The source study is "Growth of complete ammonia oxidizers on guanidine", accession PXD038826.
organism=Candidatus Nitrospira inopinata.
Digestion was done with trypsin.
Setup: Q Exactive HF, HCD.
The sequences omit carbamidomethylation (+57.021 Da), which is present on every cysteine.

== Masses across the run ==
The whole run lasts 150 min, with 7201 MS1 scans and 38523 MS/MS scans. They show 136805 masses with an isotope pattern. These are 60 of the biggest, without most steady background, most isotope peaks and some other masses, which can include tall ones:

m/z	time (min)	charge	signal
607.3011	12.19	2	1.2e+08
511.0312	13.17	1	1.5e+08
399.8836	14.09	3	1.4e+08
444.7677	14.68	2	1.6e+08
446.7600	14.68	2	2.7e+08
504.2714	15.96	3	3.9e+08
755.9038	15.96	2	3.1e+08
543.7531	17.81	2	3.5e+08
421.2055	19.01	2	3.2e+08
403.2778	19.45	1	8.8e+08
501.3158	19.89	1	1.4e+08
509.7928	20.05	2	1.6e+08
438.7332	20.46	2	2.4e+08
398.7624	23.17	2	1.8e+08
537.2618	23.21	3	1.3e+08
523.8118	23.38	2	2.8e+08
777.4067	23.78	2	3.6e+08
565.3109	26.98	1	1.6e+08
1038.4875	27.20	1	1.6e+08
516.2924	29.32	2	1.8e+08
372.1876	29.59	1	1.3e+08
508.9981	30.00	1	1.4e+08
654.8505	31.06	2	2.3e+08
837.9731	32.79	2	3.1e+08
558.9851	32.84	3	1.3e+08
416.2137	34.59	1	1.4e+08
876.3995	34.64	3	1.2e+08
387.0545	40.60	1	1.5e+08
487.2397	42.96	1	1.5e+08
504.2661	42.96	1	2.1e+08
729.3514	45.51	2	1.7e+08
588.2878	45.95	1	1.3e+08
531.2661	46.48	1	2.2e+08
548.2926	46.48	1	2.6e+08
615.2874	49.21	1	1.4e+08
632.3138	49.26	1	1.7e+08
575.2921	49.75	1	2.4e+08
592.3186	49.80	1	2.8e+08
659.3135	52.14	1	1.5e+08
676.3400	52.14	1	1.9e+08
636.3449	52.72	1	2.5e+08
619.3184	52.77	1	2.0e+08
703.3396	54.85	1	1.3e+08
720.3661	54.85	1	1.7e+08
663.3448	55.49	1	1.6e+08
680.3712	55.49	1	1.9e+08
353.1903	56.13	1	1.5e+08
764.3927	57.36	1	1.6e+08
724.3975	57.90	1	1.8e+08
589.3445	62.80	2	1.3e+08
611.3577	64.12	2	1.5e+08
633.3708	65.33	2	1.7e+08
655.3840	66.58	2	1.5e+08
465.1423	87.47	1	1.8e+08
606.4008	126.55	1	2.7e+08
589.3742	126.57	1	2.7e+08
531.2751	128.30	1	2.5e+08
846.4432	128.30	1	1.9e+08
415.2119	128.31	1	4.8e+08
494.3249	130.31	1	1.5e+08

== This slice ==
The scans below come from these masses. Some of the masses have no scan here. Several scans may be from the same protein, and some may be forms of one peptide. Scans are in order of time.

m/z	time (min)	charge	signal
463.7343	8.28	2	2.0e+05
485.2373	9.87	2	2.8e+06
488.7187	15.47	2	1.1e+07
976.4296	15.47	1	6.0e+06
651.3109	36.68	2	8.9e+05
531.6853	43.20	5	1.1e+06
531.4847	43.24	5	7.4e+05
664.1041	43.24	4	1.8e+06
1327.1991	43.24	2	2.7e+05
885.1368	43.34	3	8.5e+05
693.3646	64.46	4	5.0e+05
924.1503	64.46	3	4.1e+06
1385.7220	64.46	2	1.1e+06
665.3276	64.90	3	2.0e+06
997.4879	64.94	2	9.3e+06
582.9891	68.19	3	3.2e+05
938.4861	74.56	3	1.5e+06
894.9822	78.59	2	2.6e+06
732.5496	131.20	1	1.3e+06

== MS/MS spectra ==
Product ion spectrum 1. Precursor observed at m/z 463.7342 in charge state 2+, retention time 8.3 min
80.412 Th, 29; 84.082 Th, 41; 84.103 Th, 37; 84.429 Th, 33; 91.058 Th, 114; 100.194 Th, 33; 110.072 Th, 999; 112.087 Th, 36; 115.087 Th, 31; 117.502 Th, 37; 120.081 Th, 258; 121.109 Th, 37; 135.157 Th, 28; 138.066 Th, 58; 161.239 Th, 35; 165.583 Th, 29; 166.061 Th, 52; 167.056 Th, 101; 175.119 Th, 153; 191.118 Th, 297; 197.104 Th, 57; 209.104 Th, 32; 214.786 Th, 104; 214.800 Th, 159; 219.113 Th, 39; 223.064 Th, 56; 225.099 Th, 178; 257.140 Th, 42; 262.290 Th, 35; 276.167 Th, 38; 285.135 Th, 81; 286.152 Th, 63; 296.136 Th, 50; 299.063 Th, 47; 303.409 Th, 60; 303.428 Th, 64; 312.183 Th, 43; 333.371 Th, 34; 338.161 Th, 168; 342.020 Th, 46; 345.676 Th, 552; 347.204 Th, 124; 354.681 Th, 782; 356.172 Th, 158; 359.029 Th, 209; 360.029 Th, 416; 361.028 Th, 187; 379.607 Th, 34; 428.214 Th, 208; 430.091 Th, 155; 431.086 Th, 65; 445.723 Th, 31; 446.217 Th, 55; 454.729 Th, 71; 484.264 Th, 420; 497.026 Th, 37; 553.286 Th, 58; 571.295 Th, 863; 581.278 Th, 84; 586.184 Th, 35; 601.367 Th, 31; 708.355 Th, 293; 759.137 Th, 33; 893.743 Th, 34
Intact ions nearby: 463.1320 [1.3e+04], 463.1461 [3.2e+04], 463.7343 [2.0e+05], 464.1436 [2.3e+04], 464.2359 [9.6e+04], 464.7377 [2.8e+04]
Matches:
#1 AFHSHATR	very strong, 99%
Annotated peaks: 110.07 = Imm-H | 571.30 = y5 | 354.68 = y6 2+ | 345.68 = y6-H2O 2+ | 484.26 = y4 | 191.12 = a2 | 708.36 = y6 | 120.08 = Imm-F | 428.21 = y7 2+ | 225.10 = internal HS | 338.16 = b3-H2O | 356.17 = b3 | 175.12 = y1 | 347.20 = y3 | 285.14 = internal FH | 454.73 = parent-H2O 2+ | 286.15 = y5 2+ | 553.29 = y5-H2O | 197.10 = internal HS-CO | 296.14 = internal SHA | 257.14 = internal FH-CO | 219.11 = b2 | 276.17 = y2 | 112.09 = Imm-R-NH3 | 209.10 = internal HA

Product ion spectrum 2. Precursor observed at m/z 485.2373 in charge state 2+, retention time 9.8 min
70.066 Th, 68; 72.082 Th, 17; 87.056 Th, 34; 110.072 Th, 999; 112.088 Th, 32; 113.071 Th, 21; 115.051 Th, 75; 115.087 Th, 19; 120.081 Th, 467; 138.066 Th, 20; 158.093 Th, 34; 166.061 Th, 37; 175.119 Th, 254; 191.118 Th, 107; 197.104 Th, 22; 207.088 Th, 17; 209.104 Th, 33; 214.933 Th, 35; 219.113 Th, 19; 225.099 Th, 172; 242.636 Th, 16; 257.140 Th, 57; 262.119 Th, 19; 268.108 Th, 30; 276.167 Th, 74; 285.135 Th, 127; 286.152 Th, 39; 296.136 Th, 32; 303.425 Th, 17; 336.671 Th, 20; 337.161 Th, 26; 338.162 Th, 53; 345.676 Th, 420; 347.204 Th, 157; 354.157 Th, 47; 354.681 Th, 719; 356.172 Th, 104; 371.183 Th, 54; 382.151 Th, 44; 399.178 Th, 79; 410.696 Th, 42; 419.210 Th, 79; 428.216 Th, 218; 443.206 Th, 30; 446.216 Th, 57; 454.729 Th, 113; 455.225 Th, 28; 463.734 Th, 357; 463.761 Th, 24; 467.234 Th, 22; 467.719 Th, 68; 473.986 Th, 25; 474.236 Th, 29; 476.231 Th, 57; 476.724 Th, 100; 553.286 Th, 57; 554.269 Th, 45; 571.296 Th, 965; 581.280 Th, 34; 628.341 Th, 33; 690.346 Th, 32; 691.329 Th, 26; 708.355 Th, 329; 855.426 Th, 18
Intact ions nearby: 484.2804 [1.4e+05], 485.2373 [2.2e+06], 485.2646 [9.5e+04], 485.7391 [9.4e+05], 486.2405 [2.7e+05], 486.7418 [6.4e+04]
Against scan 1, the neutral mass is about 43.01 Da heavier. Recurring here: that scan's y1, y2, y3, y5, y5 2+, y6, y6 2+ and y7 2+. Shifted by that mass: that scan's b2 to 262.12, b3 to 399.18.
Matches:
#1 [Carbamyl]-AFHSHATR	strong, 85%
#2 something unlisted	very weak, 15%
Annotated peaks: 110.07 = Imm-H | 571.30 = y5 | 354.68 = y6 2+ | 120.08 = Imm-F | 345.68 = y6-H2O 2+ | 708.36 = y6 | 175.12 = y1 | 428.22 = y7 2+ | 225.10 = internal HS | 347.20 = y3 | 285.14 = internal FH | 476.72 = parent-NH3 2+ | 419.21 = y7-H2O 2+ | 399.18 = b3 | 115.05 = b1 | 276.17 = y2 | 553.29 = y5-H2O | 257.14 = internal FH-CO | 476.23 = parent-H2O 2+ | 371.18 = a3 | 554.27 = y5-NH3 | 286.15 = y5 2+ | 158.09 = y1-NH3 | 87.06 = a1 | 209.10 = internal HA | 112.09 = Imm-R-NH3 | 296.14 = internal SHA | 690.35 = y6-H2O | 691.33 = y6-NH3 | 197.10 = internal HS-CO | 467.23 = y4-NH3 | 262.12 = b2 | 855.43 = y7 | 207.09 = internal HS-H2O | 242.64 = y4 2+

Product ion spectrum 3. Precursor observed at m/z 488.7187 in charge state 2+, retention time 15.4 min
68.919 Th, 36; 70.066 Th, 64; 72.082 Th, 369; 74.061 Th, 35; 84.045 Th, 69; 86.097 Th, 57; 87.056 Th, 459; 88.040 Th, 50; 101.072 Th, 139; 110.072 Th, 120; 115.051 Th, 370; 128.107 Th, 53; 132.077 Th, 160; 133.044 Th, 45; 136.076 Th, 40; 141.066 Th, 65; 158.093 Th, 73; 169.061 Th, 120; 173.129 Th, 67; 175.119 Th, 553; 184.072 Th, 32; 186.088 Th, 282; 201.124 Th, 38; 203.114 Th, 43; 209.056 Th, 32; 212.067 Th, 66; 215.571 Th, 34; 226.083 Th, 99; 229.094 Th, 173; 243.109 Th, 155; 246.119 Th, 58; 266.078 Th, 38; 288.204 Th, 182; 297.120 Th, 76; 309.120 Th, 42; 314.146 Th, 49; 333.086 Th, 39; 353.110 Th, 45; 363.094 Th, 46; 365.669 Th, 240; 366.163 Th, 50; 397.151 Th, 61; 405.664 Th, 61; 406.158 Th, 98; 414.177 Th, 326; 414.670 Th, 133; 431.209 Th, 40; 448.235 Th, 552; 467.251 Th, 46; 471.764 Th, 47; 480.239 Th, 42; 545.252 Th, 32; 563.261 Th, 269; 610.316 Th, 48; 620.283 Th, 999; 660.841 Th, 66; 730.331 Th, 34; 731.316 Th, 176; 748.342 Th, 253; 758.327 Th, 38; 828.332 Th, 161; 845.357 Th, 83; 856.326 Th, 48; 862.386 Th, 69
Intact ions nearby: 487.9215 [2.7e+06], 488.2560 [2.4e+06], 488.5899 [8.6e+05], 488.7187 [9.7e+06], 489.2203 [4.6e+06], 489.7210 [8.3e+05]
Matches:
#1 [Carbamyl]-ANQGDCLR	strong, 90%
Annotated peaks: 620.28 = y5 | 175.12 = y1 | 448.24 = y3 | 87.06 = a1 | 115.05 = b1 | 414.18 = b4 | 186.09 = internal QG | 563.26 = y4 | 748.34 = y6 | 365.67 = y6-H2O 2+ | 288.20 = y2 | 731.32 = y6-NH3 | 229.09 = b2 | 243.11 = internal NQ | 101.07 = Imm-Q | 845.36 = y7-NH3 | 158.09 = y1-NH3 | 84.05 = Imm-Q-NH3 | 862.39 = y7 | 212.07 = b2-NH3 | 397.15 = b4-NH3 | 86.10 = Imm-L/I | 88.04 = Imm-D | 366.16 = y6-NH3 2+ | 133.04 = Imm-C(cam) | 431.21 = y3-NH3 | 333.09 = internal GDC | 730.33 = y6-H2O | 545.25 = y4-H2O

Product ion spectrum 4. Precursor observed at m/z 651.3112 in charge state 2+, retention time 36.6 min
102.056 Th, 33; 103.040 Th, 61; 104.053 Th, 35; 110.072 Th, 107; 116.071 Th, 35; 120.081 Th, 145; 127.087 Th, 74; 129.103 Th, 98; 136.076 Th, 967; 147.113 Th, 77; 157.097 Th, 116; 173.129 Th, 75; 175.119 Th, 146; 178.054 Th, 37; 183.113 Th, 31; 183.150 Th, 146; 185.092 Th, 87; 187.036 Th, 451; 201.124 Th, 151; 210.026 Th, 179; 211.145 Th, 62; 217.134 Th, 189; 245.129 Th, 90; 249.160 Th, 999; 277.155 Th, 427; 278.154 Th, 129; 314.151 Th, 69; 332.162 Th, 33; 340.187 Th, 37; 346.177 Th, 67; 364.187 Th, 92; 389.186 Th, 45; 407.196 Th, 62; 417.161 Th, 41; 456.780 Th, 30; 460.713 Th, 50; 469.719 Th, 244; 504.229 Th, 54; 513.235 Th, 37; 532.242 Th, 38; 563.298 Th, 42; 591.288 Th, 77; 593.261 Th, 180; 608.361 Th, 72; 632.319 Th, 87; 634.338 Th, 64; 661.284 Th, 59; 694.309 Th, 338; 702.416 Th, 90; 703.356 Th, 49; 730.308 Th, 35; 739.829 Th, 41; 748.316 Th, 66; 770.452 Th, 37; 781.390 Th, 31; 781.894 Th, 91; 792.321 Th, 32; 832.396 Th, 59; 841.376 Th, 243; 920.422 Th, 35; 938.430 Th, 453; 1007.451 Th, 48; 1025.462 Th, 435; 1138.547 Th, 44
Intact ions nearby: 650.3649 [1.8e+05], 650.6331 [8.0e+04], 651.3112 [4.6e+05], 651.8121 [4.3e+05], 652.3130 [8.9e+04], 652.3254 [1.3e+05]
Matches:
#1 YLSPFTGEEMK	very strong, 99%
Annotated peaks: 249.16 = a2 | 136.08 = Imm-Y | 938.43 = y8 | 1025.46 = y9 | 277.16 = b2 | 694.31 = y6 | 469.72 = y8 2+ | 841.38 = y7 | 217.13 = internal PF-CO | 593.26 = y5 | 201.12 = internal LS | 120.08 = Imm-F | 278.15 = y2 | 157.10 = internal SP-CO | 129.10 = y1-H2O | 364.19 = b3 | 245.13 = internal PF | 185.09 = internal SP | 147.11 = y1 | 173.13 = internal LS-CO | 314.15 = internal SPF-H2O | 346.18 = b3-H2O | 407.20 = y3 | 661.28 = internal PFTGEE | 504.23 = y9-H2O 2+ | 460.71 = y8-H2O 2+ | 1007.45 = y9-H2O | 389.19 = y3-H2O | 1138.55 = y10 | 417.16 = internal TGEE | 532.24 = internal PFTGE | 513.24 = y9 2+ | 920.42 = y8-H2O | 104.05 = Imm-M | 102.06 = Imm-E | 332.16 = internal SPF | 183.11 = internal LS-H2O

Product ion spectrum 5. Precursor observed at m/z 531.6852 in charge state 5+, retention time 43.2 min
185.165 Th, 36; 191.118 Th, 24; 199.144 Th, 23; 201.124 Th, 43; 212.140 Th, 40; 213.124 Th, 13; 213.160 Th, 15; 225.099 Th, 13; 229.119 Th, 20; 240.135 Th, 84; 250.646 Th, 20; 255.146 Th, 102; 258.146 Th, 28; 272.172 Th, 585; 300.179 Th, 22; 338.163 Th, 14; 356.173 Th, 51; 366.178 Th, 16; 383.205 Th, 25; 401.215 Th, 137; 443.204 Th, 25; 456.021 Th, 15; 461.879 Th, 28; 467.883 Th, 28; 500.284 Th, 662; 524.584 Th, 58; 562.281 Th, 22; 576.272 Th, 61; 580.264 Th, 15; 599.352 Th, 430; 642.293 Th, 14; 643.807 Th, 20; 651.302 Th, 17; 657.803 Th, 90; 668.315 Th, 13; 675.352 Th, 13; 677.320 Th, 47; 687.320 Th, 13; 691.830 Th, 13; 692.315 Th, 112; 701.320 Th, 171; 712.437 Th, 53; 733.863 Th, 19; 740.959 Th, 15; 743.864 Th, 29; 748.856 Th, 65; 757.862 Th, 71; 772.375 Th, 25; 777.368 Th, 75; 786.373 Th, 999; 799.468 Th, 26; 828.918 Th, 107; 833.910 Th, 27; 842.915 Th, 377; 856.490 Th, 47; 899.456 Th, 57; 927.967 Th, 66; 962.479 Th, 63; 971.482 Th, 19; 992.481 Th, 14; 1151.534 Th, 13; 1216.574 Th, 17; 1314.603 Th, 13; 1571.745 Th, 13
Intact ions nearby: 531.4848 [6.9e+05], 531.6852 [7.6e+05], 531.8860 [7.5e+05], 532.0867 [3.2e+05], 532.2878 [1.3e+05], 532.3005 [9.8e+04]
Matches:
#1 AFHSHATRDQYSLGLLGSLVVEPR at M+1	very strong, 99%
Annotated peaks: 786.37 = b14 2+ | 500.28 = y4 | 272.17 = y2 | 599.35 = y5 | 842.92 = b15 2+ | 701.32 = b12 2+ | 401.22 = y3 | 692.32 = b12-H2O 2+ | 255.15 = y2-NH3 | 657.80 = b11 2+ | 240.14 = internal SLG-H2O | 777.37 = b14-H2O 2+ | 757.86 = b13 2+ | 927.97 = b17 2+ | 748.86 = b13-H2O 2+ | 962.48 = b18-H2O 2+ | 576.27 = b10 2+ | 524.58 = b14 3+ | 899.46 = b16 2+ | 712.44 = y6 | 356.17 = b3 | 856.49 = y8 | 201.12 = internal SL | 185.17 = internal LV-CO | 467.88 = b12 3+ | 258.15 = internal SLG | 833.91 = b15-H2O 2+ | 799.47 = y7 | 443.20 = b4 | 383.21 = y3-H2O | 191.12 = a2 | 199.14 = internal VV | 562.28 = b15 3+ | 300.18 = y5 2+ | 250.65 = y4 2+ | 229.12 = internal VE | 971.48 = b18 2+ | 651.30 = b6 | 580.26 = b5 | 213.16 = internal LV | 338.16 = b3-H2O | 225.10 = internal HS | 1151.53 = b10 | 1571.75 = b14 | 1314.60 = b11

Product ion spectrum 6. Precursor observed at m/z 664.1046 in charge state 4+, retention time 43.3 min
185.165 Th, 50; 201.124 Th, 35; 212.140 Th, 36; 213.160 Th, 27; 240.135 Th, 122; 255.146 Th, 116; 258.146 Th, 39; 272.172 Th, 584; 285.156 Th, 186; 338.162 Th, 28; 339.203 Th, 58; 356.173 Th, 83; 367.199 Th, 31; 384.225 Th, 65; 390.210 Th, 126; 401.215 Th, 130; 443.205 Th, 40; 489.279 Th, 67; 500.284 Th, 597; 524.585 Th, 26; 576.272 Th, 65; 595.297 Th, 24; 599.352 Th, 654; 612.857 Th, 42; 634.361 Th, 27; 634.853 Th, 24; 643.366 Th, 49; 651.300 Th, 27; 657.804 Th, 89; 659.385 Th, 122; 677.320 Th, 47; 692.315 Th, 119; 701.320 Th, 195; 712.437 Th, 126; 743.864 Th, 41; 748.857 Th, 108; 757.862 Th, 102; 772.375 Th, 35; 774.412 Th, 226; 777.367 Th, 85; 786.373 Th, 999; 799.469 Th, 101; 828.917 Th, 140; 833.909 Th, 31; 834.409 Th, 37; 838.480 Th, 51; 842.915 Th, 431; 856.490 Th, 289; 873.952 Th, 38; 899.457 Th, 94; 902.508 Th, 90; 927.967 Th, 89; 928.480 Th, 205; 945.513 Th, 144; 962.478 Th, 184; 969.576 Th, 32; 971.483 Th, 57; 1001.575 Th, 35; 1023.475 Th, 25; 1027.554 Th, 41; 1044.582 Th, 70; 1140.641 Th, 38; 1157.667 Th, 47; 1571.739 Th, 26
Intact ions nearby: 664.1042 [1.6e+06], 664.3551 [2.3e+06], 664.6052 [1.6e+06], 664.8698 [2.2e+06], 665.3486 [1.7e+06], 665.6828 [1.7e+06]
Matches:
#1 AFHSHATRDQYSLGLLGSLVVEPR	very strong, 99%
Annotated peaks: 786.37 = b14 2+ | 599.35 = y5 | 500.28 = y4 | 272.17 = y2 | 842.92 = b15 2+ | 856.49 = y8 | 701.32 = b12 2+ | 962.48 = b18-H2O 2+ | 401.22 = y3 | 712.44 = y6 | 240.14 = internal SLG-H2O | 692.32 = b12-H2O 2+ | 255.15 = y2-NH3 | 748.86 = b13-H2O 2+ | 757.86 = b13 2+ | 799.47 = y7 | 899.46 = b16 2+ | 927.97 = b17 2+ | 657.80 = b11 2+ | 777.37 = b14-H2O 2+ | 356.17 = b3 | 576.27 = b10 2+ | 971.48 = b18 2+ | 838.48 = y8-H2O | 185.17 = internal LV-CO | 443.21 = b4 | 258.15 = internal SLG | 834.41 = b15-NH3 2+ | 201.12 = internal SL | 969.58 = y9 | 833.91 = b15-H2O 2+ | 338.16 = b3-H2O | 213.16 = internal LV | 651.30 = b6 | 1571.74 = b14 | 524.59 = b14 3+ | 1023.48 = b9

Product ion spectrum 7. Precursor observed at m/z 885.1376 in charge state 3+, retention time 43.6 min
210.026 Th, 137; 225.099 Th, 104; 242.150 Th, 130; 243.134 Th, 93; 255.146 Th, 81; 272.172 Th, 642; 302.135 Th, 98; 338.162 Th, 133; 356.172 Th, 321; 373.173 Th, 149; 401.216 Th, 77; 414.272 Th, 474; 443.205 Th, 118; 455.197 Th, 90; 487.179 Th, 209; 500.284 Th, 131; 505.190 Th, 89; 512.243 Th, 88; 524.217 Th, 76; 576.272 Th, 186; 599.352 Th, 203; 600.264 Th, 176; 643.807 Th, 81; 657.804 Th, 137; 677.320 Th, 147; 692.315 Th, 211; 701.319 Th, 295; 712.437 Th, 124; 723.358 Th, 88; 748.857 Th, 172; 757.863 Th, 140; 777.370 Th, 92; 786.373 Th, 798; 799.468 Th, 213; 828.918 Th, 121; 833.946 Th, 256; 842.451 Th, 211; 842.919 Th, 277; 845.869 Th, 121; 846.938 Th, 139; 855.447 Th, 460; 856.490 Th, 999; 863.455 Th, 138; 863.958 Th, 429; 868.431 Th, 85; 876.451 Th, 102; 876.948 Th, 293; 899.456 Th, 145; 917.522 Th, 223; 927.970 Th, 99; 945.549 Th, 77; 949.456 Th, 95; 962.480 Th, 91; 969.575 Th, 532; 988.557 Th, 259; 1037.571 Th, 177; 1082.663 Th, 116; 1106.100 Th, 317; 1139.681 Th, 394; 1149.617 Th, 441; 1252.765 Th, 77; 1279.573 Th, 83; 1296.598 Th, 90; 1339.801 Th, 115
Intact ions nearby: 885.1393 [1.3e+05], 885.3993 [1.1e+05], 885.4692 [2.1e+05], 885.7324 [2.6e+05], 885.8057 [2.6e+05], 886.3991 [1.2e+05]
The same neutral mass as scan 6, at another charge and at about the same time. Recurring here: that scan's y2, y3, y4, y5, y6, y7, y8 and y9.
Matches:
#1 AFHSHATRDQYSLGLLGSLVVEPR	very strong, 99%
Annotated peaks: 856.49 = y8 | 786.37 = b14 2+ | 272.17 = y2 | 969.58 = y9 | 1149.62 = y21 2+ | 1139.68 = y11 | 356.17 = b3 | 1106.10 = y20 2+ | 701.32 = b12 2+ | 842.92 = b15 2+ | 799.47 = y7 | 692.32 = b12-H2O 2+ | 599.35 = y5 | 576.27 = b10 2+ | 1037.57 = y19 2+ | 748.86 = b13-H2O 2+ | 899.46 = b16 2+ | 757.86 = b13 2+ | 657.80 = b11 2+ | 338.16 = b3-H2O | 500.28 = y4 | 712.44 = y6 | 443.21 = b4 | 1082.66 = y10 | 1339.80 = y13 | 225.10 = internal HS | 927.97 = b17 2+ | 777.37 = b14-H2O 2+ | 962.48 = b18-H2O 2+ | 1296.60 = b11-H2O | 512.24 = b9 2+ | 255.15 = y2-NH3 | 1252.77 = y12 | 401.22 = y3

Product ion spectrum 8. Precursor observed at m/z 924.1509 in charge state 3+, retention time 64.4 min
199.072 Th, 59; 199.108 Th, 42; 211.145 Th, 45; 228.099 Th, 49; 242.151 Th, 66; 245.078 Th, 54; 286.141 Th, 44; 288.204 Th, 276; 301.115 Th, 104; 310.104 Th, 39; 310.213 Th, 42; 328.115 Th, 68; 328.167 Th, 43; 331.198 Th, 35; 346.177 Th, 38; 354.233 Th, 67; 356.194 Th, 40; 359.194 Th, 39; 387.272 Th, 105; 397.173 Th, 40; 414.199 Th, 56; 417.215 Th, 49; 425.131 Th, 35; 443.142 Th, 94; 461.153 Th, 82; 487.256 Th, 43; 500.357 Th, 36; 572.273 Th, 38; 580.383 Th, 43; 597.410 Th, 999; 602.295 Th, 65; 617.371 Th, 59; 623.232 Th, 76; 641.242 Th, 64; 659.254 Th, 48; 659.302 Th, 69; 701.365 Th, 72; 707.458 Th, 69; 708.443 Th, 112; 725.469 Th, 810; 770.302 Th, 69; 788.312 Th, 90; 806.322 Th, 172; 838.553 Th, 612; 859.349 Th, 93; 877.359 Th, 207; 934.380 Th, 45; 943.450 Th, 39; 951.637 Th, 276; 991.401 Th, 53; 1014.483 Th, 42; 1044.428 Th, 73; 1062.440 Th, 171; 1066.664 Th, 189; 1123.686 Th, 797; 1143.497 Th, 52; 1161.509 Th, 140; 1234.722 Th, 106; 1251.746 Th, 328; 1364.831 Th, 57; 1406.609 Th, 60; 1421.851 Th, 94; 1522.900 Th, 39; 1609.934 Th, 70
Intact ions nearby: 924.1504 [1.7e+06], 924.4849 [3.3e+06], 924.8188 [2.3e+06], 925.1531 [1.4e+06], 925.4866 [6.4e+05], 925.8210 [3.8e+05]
Matches:
#1 ESEDPTFAGGAVSTGLQGDLIQPLVIR	very strong, 99%
Annotated peaks: 597.41 = y5 | 725.47 = y6 | 1123.69 = y10 | 838.55 = y7 | 1251.75 = y11 | 951.64 = y8 | 288.20 = y2 | 877.36 = b8 | 1066.66 = y9 | 806.32 = b7 | 1062.44 = b11 | 1161.51 = b12 | 708.44 = y6-NH3 | 1234.72 = y11-NH3 | 387.27 = y3 | 301.12 = internal QGD | 1421.85 = y13 | 443.14 = b4-H2O | 859.35 = b8-H2O | 788.31 = b7-H2O | 461.15 = b4 | 1044.43 = b11-H2O | 1609.93 = y15 | 328.12 = b3-H2O | 242.15 = internal LQ | 641.24 = b6-H2O | 1406.61 = b15 | 617.37 = y11-H2O 2+ | 199.07 = b2-H2O | 1364.83 = y12 | 414.20 = internal LQGD | 245.08 = internal ED | 991.40 = b10 | 1143.50 = b12-H2O | 417.22 = internal PTFA | 659.25 = b6 | 211.15 = internal PL | 934.38 = b9 | 286.14 = internal GDL | 580.38 = y5-NH3 | 328.17 = internal PTF-H2O | 310.21 = internal PLV | 199.11 = internal PT | 356.19 = internal GLQG | 1522.90 = y14 | 359.19 = internal AVST | 346.18 = internal PTF | 500.36 = y4

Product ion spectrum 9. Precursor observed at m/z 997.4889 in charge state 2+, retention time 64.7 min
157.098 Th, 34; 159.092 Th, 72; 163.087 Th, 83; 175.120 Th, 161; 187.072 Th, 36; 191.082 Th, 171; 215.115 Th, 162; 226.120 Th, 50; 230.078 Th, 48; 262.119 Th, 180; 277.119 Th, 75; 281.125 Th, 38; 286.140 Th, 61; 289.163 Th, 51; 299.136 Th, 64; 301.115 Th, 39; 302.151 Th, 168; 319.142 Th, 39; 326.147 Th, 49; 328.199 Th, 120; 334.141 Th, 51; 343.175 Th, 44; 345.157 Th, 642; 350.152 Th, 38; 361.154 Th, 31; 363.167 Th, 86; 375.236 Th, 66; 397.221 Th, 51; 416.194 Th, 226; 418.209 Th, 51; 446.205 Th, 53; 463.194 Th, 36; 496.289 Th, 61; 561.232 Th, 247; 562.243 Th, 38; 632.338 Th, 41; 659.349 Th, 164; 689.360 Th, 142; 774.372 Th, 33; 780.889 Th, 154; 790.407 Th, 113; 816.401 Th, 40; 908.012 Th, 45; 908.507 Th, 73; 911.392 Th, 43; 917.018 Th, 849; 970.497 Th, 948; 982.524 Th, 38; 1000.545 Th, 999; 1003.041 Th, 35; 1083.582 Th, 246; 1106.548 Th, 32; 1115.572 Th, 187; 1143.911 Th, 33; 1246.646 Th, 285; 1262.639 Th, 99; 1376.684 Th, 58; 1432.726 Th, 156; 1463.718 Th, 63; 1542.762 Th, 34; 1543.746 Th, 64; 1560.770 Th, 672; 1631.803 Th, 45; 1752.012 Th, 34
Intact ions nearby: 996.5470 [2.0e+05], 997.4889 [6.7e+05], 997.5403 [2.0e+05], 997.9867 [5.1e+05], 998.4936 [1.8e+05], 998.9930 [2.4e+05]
Matches:
#1 VGEFEWYIPVDLQEGGR	very strong, 99%
Annotated peaks: 970.50 = y9 | 1246.65 = y11 | 1083.58 = y10 | 659.35 = y6 | 215.12 = y2-NH3 | 175.12 = y1 | 1432.73 = y12 | 159.09 = Imm-W | 1543.75 = y13-H2O | 286.14 = b3 | 289.16 = y3 | 418.21 = y4 | 334.14 = internal GEF | 911.39 = b7 | 157.10 = b2 | 774.37 = y7

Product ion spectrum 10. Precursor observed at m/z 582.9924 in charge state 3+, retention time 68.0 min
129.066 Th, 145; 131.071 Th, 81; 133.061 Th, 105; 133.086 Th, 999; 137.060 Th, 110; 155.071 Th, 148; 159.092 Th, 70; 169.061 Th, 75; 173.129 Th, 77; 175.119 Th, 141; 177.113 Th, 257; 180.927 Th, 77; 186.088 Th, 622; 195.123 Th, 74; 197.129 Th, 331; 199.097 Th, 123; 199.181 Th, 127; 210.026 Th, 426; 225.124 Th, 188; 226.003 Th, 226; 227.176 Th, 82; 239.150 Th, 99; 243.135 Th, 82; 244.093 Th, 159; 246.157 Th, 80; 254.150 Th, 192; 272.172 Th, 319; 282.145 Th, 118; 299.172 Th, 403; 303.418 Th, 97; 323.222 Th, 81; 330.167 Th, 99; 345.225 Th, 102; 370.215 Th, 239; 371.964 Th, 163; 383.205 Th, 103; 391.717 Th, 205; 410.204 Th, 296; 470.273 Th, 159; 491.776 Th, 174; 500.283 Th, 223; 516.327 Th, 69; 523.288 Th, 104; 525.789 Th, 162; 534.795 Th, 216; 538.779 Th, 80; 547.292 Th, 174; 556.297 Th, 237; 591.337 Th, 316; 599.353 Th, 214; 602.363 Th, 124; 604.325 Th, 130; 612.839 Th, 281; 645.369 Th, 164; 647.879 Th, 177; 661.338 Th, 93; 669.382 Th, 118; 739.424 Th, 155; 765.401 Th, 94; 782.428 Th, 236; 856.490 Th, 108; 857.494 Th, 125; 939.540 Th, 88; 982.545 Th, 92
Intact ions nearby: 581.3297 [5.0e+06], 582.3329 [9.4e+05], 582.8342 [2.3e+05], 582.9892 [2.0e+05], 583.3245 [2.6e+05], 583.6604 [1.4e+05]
Matches:
#1 DQYSLGLLGSLVVEPR at M+1	moderate, 70%
#2 something unlisted	very weak, 30%
Annotated peaks: 272.17 = y2 | 500.28 = y4 | 599.35 = y5 | 244.09 = b2 | 175.12 = y1 | 857.49 = y8 isotope | 856.49 = y8 | 383.21 = y3-H2O

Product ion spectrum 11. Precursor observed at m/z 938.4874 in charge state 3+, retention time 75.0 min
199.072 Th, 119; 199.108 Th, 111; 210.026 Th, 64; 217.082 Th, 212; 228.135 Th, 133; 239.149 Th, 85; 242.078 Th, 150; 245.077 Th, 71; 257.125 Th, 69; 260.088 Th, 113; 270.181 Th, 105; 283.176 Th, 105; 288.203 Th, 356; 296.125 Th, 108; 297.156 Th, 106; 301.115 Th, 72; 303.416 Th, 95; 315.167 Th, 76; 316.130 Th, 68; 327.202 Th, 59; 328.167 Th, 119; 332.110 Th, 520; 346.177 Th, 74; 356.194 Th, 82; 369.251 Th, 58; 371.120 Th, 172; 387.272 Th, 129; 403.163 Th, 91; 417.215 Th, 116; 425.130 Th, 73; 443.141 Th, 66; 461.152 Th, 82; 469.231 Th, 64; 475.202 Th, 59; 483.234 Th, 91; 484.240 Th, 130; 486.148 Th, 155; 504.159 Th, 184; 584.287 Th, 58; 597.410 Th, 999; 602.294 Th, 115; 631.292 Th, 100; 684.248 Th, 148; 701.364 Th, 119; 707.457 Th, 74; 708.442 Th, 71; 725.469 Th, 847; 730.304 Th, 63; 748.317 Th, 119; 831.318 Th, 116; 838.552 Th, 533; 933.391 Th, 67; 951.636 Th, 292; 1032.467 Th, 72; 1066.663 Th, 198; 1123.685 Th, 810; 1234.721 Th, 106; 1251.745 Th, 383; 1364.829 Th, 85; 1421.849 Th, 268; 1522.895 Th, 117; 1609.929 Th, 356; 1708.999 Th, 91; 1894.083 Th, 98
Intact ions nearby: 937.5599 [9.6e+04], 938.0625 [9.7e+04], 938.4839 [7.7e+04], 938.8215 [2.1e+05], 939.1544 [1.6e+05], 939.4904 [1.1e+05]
Against scan 8, the neutral mass is about 43.01 Da heavier. The peaks in common include that scan's y8, y9, y10, y11, y12, y13, y14 and y15. Shifted by that mass: that scan's b4 to 504.16.
Matches:
#1 [Carbamyl]-ESEDPTFAGGAVSTGLQGDLIQPLVIR	moderate, 80%
#2 something unlisted	very weak, 20%
Annotated peaks: 597.41 = y5 | 725.47 = y6 | 1123.69 = y10 | 838.55 = y7 | 332.11 = internal SED | 1251.75 = y11 | 288.20 = y2 | 1609.93 = y15 | 951.64 = y8 | 1421.85 = y13 | 217.08 = internal SE | 1066.66 = y9 | 504.16 = b4 | 371.12 = b3-H2O | 486.15 = b4-H2O | 242.08 = b2-H2O | 684.25 = b6-H2O | 228.14 = internal GAV | 387.27 = y3 | 328.17 = internal PTF-H2O | 199.07 = internal SE-H2O | 1522.90 = y14 | 417.22 = internal PTFA | 831.32 = b7-H2O | 260.09 = b2 | 199.11 = internal PT | 1234.72 = y11-NH3 | 1894.08 = y19 | 1709.00 = y16 | 1364.83 = y12 | 356.19 = internal GLQG | 315.17 = internal GAVS | 346.18 = internal PTF | 301.12 = internal QGD | 708.44 = y6-NH3 | 245.08 = internal ED | 257.13 = internal AGGA

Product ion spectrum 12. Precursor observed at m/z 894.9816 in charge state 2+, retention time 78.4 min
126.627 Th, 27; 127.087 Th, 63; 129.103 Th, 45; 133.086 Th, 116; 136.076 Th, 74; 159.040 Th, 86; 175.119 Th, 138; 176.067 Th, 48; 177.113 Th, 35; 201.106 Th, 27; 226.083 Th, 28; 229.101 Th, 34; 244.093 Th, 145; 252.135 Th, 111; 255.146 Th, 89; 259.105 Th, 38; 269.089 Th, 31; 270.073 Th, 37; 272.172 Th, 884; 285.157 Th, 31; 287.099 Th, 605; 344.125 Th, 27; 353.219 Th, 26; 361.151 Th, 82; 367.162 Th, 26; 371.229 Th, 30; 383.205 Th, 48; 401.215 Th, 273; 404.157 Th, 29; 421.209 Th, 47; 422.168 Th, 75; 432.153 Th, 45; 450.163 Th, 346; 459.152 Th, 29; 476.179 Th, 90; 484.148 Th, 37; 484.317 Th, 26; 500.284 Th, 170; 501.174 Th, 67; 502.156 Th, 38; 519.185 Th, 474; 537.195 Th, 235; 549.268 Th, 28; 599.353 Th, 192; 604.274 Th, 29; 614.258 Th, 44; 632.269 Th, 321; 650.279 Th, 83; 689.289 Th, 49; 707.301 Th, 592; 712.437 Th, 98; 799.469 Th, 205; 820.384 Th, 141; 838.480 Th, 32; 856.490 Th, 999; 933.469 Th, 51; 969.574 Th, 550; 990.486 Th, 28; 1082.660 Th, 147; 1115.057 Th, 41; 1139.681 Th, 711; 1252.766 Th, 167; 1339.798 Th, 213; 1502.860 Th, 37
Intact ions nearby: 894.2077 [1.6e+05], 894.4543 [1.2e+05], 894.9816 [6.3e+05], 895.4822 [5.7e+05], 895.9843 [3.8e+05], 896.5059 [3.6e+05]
Relative to scan 6, the neutral mass is about 864.44 Da lighter. Shared peaks include that scan's y2, y3, y4, y5, y6, y7, y8 and y9. Shifted by that mass: that scan's b9 to 159.04 (b1 here), b14 to 707.30 (b6 here).
Matches:
#1 [Carbamyl]-DQYSLGLLGSLVVEPR	strong, 90%
Annotated peaks: 856.49 = y8 | 272.17 = y2 | 1139.68 = y11 | 287.10 = b2 | 707.30 = b6 | 969.57 = y9 | 519.19 = b4-H2O | 450.16 = b3 | 632.27 = b5-H2O | 401.22 = y3 | 537.20 = b4 | 1339.80 = y13 | 799.47 = y7 | 599.35 = y5 | 500.28 = y4 | 1252.77 = y12 | 1082.66 = y10 | 820.38 = b7 | 175.12 = y1 | 712.44 = y6 | 255.15 = y2-NH3 | 159.04 = b1 | 650.28 = b5 | 422.17 = a3 | 136.08 = Imm-Y | 933.47 = b8 | 689.29 = b6-H2O | 383.21 = y3-H2O | 421.21 = internal YSLG | 432.15 = b3-H2O | 259.11 = a2 | 1502.86 = y14 | 270.07 = b2-NH3 | 838.48 = y8-H2O | 269.09 = b2-H2O | 371.23 = internal SLGL | 990.49 = b9

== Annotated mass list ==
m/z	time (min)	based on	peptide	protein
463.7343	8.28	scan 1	AFHSHATR	Plastocyanin-like domain-containing protein (A0A0S4KVS0)
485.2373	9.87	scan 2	[Carbamyl]-AFHSHATR	Plastocyanin-like domain-containing protein (A0A0S4KVS0)
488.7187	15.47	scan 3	[Carbamyl]-ANQGDCLR	Plastocyanin-like domain-containing protein (A0A0S4KVS0)
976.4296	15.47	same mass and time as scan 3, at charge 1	[Carbamyl]-ANQGDCLR	Plastocyanin-like domain-containing protein (A0A0S4KVS0)
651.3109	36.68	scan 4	YLSPFTGEEMK	Plastocyanin-like domain-containing protein (A0A0S4KVS0)
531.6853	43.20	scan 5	AFHSHATRDQYSLGLLGSLVVEPR at M+1	Plastocyanin-like domain-containing protein (A0A0S4KVS0)
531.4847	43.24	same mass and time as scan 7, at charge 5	AFHSHATRDQYSLGLLGSLVVEPR	Plastocyanin-like domain-containing protein (A0A0S4KVS0)
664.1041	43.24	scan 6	AFHSHATRDQYSLGLLGSLVVEPR	Plastocyanin-like domain-containing protein (A0A0S4KVS0)
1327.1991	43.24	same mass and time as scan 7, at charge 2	AFHSHATRDQYSLGLLGSLVVEPR	Plastocyanin-like domain-containing protein (A0A0S4KVS0)
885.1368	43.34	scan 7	AFHSHATRDQYSLGLLGSLVVEPR	Plastocyanin-like domain-containing protein (A0A0S4KVS0)
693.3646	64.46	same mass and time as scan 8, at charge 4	ESEDPTFAGGAVSTGLQGDLIQPLVIR	Plastocyanin-like domain-containing protein (A0A0S4KVS0)
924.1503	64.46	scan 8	ESEDPTFAGGAVSTGLQGDLIQPLVIR	Plastocyanin-like domain-containing protein (A0A0S4KVS0)
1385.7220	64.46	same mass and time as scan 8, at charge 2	ESEDPTFAGGAVSTGLQGDLIQPLVIR	Plastocyanin-like domain-containing protein (A0A0S4KVS0)
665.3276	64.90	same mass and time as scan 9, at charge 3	VGEFEWYIPVDLQEGGR	Plastocyanin-like domain-containing protein (A0A0S4KVS0)
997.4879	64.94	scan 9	VGEFEWYIPVDLQEGGR	Plastocyanin-like domain-containing protein (A0A0S4KVS0)
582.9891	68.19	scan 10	DQYSLGLLGSLVVEPR at M+1 (uncertain)	Plastocyanin-like domain-containing protein (A0A0S4KVS0), if the peptide is right
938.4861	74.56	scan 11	[Carbamyl]-ESEDPTFAGGAVSTGLQGDLIQPLVIR (uncertain)	Plastocyanin-like domain-containing protein (A0A0S4KVS0), if the peptide is right
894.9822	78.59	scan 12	[Carbamyl]-DQYSLGLLGSLVVEPR	Plastocyanin-like domain-containing protein (A0A0S4KVS0)
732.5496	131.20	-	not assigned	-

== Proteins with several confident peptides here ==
- Scans 1, 2, 3, 4, 5, 6, 7, 8, 9 and 12: 7 peptides of Plastocyanin-like domain-containing protein (NITINOP_0723, A0A0S4KVS0, Candidatus Nitrospira). These scans cover residues 158-192, 236-276 and 280-290 of its 1577 residues. Scans 10 and 11 may belong here too.